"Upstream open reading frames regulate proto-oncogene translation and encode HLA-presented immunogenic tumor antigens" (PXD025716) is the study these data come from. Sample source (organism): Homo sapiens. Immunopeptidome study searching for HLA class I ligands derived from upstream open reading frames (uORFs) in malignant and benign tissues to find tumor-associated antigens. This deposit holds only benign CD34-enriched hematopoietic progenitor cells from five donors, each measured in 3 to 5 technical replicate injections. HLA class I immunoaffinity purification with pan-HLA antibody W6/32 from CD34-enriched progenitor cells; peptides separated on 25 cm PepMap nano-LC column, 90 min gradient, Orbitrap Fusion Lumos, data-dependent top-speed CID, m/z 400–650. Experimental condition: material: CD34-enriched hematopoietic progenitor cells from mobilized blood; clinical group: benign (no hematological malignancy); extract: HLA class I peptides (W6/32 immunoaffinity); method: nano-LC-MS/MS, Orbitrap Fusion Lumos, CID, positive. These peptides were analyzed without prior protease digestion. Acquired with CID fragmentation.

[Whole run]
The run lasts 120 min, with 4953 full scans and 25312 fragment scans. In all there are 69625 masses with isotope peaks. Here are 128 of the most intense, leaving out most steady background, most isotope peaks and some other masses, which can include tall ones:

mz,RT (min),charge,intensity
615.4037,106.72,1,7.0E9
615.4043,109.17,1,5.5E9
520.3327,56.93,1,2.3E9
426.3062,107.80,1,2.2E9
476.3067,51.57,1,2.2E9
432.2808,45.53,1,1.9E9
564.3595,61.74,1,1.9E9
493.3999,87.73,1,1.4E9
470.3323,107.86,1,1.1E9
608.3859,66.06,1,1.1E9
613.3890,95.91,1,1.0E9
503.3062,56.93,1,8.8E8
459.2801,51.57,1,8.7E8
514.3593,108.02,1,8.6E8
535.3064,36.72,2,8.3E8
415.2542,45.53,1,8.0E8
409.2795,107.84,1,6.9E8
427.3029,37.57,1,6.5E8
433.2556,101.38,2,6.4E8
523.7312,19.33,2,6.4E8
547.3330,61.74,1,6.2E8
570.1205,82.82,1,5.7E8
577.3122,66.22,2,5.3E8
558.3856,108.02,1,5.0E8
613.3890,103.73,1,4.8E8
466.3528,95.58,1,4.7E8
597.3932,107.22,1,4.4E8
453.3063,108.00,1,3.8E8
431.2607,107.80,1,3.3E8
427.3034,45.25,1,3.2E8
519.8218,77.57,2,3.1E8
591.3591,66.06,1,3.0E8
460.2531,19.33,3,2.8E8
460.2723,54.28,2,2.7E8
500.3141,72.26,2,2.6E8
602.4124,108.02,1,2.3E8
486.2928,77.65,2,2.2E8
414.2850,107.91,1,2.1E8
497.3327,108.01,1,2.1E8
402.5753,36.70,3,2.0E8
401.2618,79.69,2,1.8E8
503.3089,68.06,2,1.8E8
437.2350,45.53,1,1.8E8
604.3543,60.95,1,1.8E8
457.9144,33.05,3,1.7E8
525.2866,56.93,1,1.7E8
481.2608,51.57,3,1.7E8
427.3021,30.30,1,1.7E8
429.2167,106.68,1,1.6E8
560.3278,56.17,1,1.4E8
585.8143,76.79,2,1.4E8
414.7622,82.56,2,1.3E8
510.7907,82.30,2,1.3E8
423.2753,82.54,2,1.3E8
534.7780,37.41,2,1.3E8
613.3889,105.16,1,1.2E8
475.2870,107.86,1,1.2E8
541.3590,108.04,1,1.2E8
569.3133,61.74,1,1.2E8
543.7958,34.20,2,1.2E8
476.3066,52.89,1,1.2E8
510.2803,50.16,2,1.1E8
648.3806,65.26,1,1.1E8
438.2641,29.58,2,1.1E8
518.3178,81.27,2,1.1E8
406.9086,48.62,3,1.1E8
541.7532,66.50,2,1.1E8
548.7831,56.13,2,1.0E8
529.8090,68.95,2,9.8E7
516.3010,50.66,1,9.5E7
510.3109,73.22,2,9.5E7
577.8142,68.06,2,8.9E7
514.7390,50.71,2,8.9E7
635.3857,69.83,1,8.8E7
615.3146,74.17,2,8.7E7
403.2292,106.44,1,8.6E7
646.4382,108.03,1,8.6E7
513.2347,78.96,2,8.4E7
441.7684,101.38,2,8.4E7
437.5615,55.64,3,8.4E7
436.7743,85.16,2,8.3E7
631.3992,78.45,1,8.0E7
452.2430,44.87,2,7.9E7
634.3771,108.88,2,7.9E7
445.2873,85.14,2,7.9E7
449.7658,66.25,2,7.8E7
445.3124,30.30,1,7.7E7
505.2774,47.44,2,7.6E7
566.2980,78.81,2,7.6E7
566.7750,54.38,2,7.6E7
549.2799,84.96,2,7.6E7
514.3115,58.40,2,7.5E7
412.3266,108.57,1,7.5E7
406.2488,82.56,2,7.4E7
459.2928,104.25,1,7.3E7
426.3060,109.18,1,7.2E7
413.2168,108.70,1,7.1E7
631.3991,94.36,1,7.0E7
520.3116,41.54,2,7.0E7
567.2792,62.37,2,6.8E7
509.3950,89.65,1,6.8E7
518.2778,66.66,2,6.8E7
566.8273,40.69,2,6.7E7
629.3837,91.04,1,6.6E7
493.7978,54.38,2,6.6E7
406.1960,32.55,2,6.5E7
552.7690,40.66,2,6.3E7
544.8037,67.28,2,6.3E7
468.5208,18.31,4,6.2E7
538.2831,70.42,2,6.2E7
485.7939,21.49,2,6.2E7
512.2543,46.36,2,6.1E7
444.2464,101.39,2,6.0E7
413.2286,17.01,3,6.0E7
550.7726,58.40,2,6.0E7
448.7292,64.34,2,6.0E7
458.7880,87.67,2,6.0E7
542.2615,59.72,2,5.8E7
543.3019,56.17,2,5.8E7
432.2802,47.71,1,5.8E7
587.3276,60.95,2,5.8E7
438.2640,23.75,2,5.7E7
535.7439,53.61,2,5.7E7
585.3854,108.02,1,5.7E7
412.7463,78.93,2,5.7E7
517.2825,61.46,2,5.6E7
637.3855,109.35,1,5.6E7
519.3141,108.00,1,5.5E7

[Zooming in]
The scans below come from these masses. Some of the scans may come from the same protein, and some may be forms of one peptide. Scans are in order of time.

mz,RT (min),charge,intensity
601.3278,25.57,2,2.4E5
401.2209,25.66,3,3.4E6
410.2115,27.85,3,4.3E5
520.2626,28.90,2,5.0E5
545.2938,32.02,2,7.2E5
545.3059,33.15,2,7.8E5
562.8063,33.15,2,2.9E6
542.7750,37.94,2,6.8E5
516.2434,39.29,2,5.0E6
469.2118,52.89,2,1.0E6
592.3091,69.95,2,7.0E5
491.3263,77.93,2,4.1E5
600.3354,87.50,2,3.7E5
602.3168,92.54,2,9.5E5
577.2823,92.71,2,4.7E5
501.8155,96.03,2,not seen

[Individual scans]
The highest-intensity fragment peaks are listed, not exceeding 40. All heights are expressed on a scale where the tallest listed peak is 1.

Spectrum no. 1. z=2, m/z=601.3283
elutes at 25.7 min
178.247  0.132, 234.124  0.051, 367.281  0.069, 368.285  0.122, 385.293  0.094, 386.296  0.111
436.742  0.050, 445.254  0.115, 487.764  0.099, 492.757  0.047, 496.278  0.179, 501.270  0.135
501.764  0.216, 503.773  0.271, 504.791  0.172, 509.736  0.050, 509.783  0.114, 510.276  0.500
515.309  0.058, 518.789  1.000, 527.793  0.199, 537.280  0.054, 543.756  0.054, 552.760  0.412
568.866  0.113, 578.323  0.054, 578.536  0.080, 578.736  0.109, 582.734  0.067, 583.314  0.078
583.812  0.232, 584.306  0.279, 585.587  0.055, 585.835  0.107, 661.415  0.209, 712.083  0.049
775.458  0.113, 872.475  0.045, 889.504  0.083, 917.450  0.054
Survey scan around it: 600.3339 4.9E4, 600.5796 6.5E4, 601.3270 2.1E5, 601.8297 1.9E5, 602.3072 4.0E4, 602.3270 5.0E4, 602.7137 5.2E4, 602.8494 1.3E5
Likeliest peptide: KRFTKNNFF (prob. 0.99)
Source protein: Ubiquitin carboxyl-terminal hydrolase 39 (USP39, Q53GS9)
Ion assignments:
y7 917.450
y8++ +R 537.280
b5 661.415
b6 +N 775.458
b7 +N 889.504
b7++ 445.254
b8++ +F 518.789
b4-H2O 515.309
b7-NH3 872.475
b7-NH3++ 436.742
b8-H2O++ 509.783
b8-NH3++ 510.276

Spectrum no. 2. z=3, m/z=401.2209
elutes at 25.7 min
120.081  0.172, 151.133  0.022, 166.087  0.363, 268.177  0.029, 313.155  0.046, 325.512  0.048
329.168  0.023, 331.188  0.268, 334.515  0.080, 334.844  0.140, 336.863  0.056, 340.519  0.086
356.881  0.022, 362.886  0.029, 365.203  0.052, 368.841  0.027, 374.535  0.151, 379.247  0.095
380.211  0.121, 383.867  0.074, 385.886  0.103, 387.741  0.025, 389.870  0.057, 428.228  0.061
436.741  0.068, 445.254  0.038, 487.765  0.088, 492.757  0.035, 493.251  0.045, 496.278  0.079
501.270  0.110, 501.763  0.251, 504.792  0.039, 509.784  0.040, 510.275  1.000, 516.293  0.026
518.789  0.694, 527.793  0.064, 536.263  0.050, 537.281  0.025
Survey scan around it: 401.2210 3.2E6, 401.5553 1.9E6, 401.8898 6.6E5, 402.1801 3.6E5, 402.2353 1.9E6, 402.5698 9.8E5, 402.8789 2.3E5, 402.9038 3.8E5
The same neutral mass as scan 1, at another charge and at about the same time. Shared peaks include scan 1's b7++, b8++ and y8++.
Likeliest peptide: KRFTKNNFF (prob. 0.90)
Source protein: Ubiquitin carboxyl-terminal hydrolase 39 (USP39, Q53GS9)
Ion assignments:
y1 +F 166.087
y2 +F 313.155
y8++ 537.281
b7++ 445.254
b8++ +F 518.789
b2-NH3 268.177
b4-NH3 516.293
b7-NH3++ 436.741
b8-H2O++ 509.784
b8-NH3++ 510.275
imm. F 120.081

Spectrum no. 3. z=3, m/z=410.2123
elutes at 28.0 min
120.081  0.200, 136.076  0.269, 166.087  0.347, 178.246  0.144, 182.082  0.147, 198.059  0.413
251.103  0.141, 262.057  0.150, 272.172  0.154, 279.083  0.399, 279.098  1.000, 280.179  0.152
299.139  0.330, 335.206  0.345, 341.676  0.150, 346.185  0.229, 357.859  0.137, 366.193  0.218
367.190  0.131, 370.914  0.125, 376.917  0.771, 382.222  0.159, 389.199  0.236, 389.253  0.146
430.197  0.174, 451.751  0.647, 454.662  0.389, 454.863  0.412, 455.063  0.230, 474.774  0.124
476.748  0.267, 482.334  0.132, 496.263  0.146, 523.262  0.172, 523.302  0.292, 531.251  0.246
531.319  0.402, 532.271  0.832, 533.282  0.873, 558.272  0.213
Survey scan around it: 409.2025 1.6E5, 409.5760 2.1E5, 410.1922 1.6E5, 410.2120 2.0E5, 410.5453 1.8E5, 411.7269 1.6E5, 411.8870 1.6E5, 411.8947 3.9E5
Likeliest peptide: YYKVDENGKI (prob. 0.60)
Source protein: Ubiquitin-ribosomal protein eS31 fusion protein (RPS27A, P62979), if the peptide is right
Ion assignments:
y8++ 451.751
y9++ +Y 533.282
a2 299.139
imm. Y 136.076

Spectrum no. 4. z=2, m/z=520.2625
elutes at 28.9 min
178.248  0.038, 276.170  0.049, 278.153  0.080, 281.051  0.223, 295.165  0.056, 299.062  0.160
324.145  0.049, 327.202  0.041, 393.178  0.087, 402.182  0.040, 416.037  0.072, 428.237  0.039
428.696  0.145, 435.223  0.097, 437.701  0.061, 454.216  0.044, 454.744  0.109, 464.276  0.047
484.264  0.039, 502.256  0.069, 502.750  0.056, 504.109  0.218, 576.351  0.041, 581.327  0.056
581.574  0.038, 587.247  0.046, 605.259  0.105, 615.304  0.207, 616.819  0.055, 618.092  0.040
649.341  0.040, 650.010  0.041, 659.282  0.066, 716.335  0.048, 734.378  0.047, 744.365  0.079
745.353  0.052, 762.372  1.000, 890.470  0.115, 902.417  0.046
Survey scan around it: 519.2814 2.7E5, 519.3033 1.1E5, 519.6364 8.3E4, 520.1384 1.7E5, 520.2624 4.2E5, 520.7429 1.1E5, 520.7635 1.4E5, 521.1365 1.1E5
Likeliest peptide: ARAANMFKM (prob. 0.99)
Source protein: Alpha-soluble NSF attachment protein (NAPA, P54920)
Ion assignments:
y2 +KM 278.153
b5 484.264
b6 +M 615.304
b7 +F 762.372
b8 +K 890.470
b7-H2O 744.365
b7-NH3 745.353
a7 734.378
Likely co-fragmented peptide: HWGSHPTAF (2+, m/z 520.24): b2 324.145, y4 435.223, b5 605.259, y7 716.335, y8 902.417

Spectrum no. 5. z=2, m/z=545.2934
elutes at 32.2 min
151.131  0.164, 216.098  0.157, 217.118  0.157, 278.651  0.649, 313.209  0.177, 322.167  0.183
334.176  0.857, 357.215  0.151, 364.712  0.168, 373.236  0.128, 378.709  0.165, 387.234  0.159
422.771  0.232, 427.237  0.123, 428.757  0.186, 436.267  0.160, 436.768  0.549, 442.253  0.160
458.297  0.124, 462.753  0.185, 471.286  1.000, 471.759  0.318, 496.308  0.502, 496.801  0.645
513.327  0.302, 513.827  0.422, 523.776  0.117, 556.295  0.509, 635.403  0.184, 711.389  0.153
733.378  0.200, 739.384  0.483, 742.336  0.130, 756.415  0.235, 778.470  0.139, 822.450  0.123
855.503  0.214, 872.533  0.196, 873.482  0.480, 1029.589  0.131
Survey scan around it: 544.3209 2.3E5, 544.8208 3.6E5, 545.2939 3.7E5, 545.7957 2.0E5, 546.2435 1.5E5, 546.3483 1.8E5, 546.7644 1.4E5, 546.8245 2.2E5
Likeliest peptide: RRQDSIPAF (prob. 0.99)
Source protein: Mitotic spindle assembly checkpoint protein MAD1 (MAD1L1, Q9Y6D9)
Ion assignments:
y3 +PAF 334.176
b2 +RR 313.209
b4 +QD 556.295
b4++ 278.651
b5++ +S 322.167
b6 +I 756.415
b6++ 378.709
b7++ +P 427.237
b8++ +A 462.753
b6-NH3 739.384

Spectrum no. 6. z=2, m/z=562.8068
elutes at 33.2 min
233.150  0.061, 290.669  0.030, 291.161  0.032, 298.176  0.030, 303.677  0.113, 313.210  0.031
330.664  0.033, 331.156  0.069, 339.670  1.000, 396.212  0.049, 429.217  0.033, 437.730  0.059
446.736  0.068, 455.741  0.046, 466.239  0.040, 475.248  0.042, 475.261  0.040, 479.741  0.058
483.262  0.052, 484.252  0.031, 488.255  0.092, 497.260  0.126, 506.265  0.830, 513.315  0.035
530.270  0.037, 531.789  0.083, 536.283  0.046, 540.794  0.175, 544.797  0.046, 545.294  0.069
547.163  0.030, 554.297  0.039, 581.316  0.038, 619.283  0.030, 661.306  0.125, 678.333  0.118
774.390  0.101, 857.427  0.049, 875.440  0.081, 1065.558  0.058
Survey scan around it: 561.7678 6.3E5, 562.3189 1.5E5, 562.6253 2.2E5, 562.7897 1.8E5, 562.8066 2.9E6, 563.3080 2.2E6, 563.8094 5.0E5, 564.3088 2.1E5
Likeliest peptide: RRYSDLTTL (prob. 0.99)
Source protein: DNA replication licensing factor MCM3 (MCM3, P25205)
Ion assignments:
y2 +TL 233.150
b2 +RR 313.210
b5 +YSD 678.333
b5++ 339.670
b6++ +L 396.212
b7++ +T 446.736
b8++ +T 497.260
b4-H2O 545.294
b5-NH3 661.306
b5-H2O++ 330.664
b5-NH3++ 331.156
b6-NH3 774.390
b7-NH3 875.440
b7-H2O++ 437.730
b8-H2O++ 488.255
parent-NH3++ 554.297

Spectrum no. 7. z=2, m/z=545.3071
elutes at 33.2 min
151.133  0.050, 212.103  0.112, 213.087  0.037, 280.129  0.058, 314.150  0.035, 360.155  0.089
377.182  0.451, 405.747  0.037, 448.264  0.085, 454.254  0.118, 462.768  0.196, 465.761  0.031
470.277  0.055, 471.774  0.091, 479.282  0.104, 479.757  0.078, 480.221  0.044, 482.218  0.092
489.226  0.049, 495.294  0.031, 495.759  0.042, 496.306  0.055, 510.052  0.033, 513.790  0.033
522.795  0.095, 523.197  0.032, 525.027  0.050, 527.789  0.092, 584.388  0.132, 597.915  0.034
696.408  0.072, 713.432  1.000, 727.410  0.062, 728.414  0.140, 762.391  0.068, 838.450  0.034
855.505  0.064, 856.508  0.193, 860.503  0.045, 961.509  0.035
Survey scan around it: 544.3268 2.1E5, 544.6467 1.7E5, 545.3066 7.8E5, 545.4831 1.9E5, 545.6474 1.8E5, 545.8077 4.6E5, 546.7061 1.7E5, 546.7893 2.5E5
Likeliest peptide: KRVSIEPNF (prob. 0.99)
Source protein: CCR4-NOT transcription complex subunit 1 (CNOT1, A5YKK6)
Ion assignments:
y2 +NF 280.129
y3 +P 377.182
y8 961.509
b5 584.388
b6 +E 713.432
b7++ +P 405.747
b8++ +N 462.768
y3-NH3 360.155
b6-NH3 696.408
b8-NH3++ 454.254
int. PN 212.103

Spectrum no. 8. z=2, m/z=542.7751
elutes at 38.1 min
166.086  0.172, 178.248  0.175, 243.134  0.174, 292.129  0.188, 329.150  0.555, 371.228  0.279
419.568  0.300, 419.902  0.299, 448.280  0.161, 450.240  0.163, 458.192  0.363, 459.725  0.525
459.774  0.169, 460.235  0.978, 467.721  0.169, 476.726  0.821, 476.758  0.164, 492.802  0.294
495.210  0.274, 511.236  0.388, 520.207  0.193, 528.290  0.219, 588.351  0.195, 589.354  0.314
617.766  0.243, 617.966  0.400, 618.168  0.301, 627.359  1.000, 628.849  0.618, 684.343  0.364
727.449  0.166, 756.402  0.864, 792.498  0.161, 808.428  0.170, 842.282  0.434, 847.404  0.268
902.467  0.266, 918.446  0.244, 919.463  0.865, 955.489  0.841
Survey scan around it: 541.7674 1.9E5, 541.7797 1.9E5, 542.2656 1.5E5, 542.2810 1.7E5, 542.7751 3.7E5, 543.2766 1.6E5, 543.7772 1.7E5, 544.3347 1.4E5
Likeliest peptide: ARTQAVEYF (prob. 0.99)
Source protein: MAP kinase-activating death domain protein (MADD, Q8WXG6)
Ion assignments:
y1 +F 166.086
y2 +Y 329.150
y3 +E 458.192
b5 528.290
b6 +V 627.359
b7 +E 756.402
b8 +Y 919.463
b8++ 460.235

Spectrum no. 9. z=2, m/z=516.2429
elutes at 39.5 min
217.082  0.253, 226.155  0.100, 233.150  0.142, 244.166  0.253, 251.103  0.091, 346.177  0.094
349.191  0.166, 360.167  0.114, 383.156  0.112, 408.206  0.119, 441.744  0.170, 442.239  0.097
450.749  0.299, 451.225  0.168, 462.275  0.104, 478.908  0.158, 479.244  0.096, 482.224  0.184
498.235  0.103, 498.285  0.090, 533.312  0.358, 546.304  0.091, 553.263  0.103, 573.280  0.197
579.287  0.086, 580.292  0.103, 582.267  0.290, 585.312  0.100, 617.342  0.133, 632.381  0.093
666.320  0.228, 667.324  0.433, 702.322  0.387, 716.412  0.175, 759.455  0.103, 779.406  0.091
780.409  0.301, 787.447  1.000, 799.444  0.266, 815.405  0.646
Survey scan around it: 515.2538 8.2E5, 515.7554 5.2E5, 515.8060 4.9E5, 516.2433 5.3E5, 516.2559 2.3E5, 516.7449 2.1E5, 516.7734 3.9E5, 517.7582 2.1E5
Likeliest peptide: SEIENVHGF (prob. 0.99)
Source protein: Disks large homolog 1 (DLG1, Q12959)
Ion assignments:
y3 +HGF 360.167
y5 +NV 573.280
y6 +E 702.322
y7 +I 815.405
y7++ 408.206
b2 +SE 217.082

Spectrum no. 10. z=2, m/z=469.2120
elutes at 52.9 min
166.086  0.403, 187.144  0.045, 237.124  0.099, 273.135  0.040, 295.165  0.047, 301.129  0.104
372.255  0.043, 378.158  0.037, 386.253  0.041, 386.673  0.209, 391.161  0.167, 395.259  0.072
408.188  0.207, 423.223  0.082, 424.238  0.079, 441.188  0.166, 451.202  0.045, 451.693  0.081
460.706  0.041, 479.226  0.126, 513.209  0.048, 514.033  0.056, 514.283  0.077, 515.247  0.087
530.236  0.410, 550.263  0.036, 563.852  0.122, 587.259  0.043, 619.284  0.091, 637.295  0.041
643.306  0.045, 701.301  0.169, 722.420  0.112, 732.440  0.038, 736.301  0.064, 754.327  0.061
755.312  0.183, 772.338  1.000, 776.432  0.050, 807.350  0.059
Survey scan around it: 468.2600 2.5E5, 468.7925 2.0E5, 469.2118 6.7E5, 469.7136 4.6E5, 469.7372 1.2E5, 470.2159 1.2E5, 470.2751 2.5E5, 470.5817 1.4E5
Likeliest peptide: NWSAAGNAF (prob. 0.99)
Source protein: Alpha-soluble NSF attachment protein (NAPA, P54920) (or a close relative)
Ion assignments:
y1 +F 166.086
y2 +A 237.124
y4 +GN 408.188
y5 +A 479.226
y6 +A 550.263
y7 +S 637.295
b2 +NW 301.129
b5 +SAA 530.236
b6 +G 587.259
b7 +N 701.301
b8 +A 772.338
y4-NH3 391.161
y7-H2O 619.284
b4-H2O 441.188
b5-NH3 513.209
b8-H2O 754.327
b8-NH3 755.312
a2 273.135

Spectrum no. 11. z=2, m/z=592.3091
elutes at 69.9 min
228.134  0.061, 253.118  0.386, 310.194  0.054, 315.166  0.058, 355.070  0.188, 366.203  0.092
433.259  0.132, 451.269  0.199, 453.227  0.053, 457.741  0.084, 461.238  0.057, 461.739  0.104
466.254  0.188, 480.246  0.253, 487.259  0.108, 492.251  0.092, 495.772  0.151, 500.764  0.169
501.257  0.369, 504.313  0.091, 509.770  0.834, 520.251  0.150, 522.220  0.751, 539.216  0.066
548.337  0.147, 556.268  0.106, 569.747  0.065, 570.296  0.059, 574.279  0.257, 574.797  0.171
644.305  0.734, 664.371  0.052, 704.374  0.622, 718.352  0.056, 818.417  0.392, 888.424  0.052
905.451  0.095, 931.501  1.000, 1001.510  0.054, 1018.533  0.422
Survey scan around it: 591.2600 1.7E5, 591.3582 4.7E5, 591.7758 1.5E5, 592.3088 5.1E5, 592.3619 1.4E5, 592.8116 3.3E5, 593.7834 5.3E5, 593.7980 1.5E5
Likeliest peptide: SRFEALNLSF (prob. 0.99)
Source protein: POU domain, class 2, transcription factor 2 (POU2F2, P09086) (or a close relative)
Ion assignments:
y2 +SF 253.118
y3 +L 366.203
y4 +N 480.246
y6 +AL 664.371
b4 520.251
b6 +AL 704.374
b7 +N 818.417
b8 +L 931.501
b8++ 466.254
b9 +S 1018.533
b9++ 509.770
b8-NH3++ 457.741
b9-NH3 1001.510
b9-H2O++ 500.764
b9-NH3++ 501.257
int. LN 228.134
int. NLS 315.166
int. FEAL 461.238

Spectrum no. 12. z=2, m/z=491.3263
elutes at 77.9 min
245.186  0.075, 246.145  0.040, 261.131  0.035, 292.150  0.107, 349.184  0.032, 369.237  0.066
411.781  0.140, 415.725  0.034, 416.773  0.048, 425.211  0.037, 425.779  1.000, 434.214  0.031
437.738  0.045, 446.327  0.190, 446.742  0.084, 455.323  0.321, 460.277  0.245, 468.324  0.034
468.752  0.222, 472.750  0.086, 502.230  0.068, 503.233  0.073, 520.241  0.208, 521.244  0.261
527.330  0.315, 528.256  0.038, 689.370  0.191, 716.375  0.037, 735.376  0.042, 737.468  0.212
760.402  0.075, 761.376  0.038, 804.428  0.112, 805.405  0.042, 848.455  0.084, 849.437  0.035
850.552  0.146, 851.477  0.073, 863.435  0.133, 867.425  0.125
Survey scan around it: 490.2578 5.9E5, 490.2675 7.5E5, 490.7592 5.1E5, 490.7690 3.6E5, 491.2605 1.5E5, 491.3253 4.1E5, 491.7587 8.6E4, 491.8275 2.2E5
Likeliest peptide: SRLGLPLLL (prob. 0.60); else LRSGLPLLL (prob. 0.05)
More than one peptide fits the precursor and some of the fragments.
Source protein: tRNA-splicing endonuclease subunit Sen34 (TSEN34, Q9BSV6), if the peptide is right
Ion assignments (top candidate):
y2 +LL 245.186
y4 +PL 455.323
b5 527.330
b7 +PL 737.468
b7++ 369.237
b8 +L 850.552
b8++ 425.779
b8-H2O++ 416.773

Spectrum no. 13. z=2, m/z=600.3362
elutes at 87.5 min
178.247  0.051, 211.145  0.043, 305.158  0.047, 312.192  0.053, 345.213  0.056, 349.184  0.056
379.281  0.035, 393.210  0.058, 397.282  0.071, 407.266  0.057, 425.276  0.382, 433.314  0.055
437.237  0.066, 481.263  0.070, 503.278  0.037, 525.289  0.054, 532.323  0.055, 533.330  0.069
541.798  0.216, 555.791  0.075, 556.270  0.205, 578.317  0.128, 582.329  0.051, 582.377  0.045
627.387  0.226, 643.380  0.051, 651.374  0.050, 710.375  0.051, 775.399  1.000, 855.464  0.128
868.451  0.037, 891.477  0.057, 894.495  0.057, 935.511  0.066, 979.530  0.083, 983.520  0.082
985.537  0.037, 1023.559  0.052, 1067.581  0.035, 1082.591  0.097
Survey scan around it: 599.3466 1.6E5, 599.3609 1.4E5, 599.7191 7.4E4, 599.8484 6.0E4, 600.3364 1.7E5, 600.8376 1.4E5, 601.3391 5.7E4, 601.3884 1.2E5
Likeliest peptide: TLPLPEGFQVV (prob. 0.99)
Source protein: Transcriptional repressor CTCF (CTCF, P49711)
Ion assignments:
y3 +QVV 345.213
y7 775.399
y9 +PL 985.537
b3 +TLP 312.192
b4 +L 425.276
b6 +PE 651.374
b8 +GF 855.464
b9 +Q 983.520
b10 +V 1082.591
b4-H2O 407.266
a4 397.282
int. LP 211.145
int. PLPE 437.237

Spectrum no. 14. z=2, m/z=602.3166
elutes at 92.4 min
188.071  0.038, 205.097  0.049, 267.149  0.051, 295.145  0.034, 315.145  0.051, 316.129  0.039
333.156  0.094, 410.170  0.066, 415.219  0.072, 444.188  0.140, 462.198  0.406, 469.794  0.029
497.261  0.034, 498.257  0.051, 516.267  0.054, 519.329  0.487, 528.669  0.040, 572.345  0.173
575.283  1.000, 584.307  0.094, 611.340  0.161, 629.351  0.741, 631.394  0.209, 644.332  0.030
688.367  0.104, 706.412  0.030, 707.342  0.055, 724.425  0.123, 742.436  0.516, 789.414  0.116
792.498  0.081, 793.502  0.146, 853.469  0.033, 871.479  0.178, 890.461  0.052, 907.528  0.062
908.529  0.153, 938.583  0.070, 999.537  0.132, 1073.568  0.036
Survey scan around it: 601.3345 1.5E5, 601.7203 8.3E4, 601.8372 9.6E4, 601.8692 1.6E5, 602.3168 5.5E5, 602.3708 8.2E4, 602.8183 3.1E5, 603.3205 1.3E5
Likeliest peptide: AELTTLLEQW (prob. 0.99)
Source protein: DDB1- and CUL4-associated factor 1 (DCAF1, Q9Y4B6)
Ion assignments:
y1 +W 205.097
y2 +Q 333.156
y3 +E 462.198
y4 +L 575.283
y5 +L 688.367
y6 +T 789.414
y7 +T 890.461
b4 415.219
b5 +T 516.267
b6 +L 629.351
b7 +L 742.436
b8 +E 871.479
b9 +Q 999.537
y2-H2O 315.145
y2-NH3 316.129
y3-H2O 444.188
b5-H2O 498.257
b6-H2O 611.340
b7-H2O 724.425
b8-H2O 853.469
Likely co-fragmented peptide: FFDPSLLHLL (2+, m/z 601.33): b2 295.145, b3 410.170, b6 707.342, y7 792.498, y8 907.528

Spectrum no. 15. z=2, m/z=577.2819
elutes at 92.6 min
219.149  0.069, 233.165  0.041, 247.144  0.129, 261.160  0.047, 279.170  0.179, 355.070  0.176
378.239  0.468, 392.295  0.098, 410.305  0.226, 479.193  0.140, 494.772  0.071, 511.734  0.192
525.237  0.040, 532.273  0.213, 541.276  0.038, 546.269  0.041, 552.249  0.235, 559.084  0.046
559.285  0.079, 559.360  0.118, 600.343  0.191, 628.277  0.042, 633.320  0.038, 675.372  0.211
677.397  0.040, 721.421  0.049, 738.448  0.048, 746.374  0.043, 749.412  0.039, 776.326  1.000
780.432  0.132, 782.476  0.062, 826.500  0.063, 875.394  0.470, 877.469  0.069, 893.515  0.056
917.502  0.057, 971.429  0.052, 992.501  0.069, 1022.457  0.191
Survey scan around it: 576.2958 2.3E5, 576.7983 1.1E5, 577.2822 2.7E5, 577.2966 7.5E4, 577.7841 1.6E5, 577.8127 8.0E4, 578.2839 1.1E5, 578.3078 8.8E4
Likeliest peptide: YWEPAEVFL (prob. 0.99)
Source protein: DDB1- and CUL4-associated factor 1 (DCAF1, Q9Y4B6)
Ion assignments:
y2 +FL 279.170
y3 +V 378.239
y6 +PAE 675.372
b3 +YWE 479.193
b6 +PAE 776.326
b7 +V 875.394
b8 +F 1022.457
y2-H2O 261.160
int. VF-CO 219.149
int. VF 247.144

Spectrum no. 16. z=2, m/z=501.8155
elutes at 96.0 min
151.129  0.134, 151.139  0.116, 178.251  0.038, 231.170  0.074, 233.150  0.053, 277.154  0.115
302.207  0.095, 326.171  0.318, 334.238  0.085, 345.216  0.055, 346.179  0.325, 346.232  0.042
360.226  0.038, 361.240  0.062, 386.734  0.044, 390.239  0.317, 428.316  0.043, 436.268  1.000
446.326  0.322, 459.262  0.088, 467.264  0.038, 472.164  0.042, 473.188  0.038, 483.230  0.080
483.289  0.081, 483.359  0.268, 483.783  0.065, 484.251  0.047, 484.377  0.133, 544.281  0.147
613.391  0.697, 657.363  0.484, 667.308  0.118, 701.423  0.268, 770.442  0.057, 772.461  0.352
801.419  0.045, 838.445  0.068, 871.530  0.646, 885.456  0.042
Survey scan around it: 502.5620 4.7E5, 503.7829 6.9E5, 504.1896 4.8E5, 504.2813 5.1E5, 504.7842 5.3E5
Likeliest peptide: IYIPTLAVL (prob. 0.99)
Source protein: Lysosomal protective protein (CTSA, P10619)
Ion assignments:
y2 +VL 231.170
y3 +A 302.207
y6 +PTL 613.391
b2 +IY 277.154
b3 +I 390.239
b6 +PTL 701.423
b7 +A 772.461
b8 +V 871.530
Likely co-fragmented peptide: ALDIMIPMV (2+, m/z 501.77): y3 346.179, y4 459.262, b5 544.281, b6 657.363, b8 885.456

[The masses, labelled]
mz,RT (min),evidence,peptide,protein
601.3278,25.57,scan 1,KRFTKNNFF,USP39
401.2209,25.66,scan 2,KRFTKNNFF,USP39
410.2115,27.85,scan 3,YYKVDENGKI (uncertain),"RPS27A, if the peptide is right"
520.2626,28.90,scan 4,ARAANMFKM,NAPA
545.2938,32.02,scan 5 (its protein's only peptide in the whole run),RRQDSIPAF,MAD1L1 (rests on one peptide)
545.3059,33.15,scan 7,KRVSIEPNF,CNOT1
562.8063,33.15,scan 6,RRYSDLTTL,MCM3
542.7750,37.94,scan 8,ARTQAVEYF,MADD
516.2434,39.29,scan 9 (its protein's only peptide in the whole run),SEIENVHGF,DLG1 (rests on one peptide)
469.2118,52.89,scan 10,NWSAAGNAF,NAPA (or a close relative)
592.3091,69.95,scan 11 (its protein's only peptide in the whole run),SRFEALNLSF,POU2F2 (or a close relative) (rests on one peptide)
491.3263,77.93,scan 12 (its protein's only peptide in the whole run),SRLGLPLLL (uncertain),"TSEN34, if the peptide is right (rests on one peptide)"
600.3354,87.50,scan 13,TLPLPEGFQVV,CTCF
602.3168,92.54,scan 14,AELTTLLEQW,DCAF1
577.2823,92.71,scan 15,YWEPAEVFL,DCAF1
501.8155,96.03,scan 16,IYIPTLAVL,CTSA

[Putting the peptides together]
- Scans 4 and 10: 2 peptides of Alpha-soluble NSF attachment protein (NAPA, P54920). These scans cover residues 46-54 and 57-65 of its 295 residues. 1 of the peptides could also come from a close relative.
- Scans 14 and 15: 2 peptides of DDB1- and CUL4-associated factor 1 (DCAF1, Q9Y4B6). These scans cover residues 12-21 and 584-592 of its 1507 residues.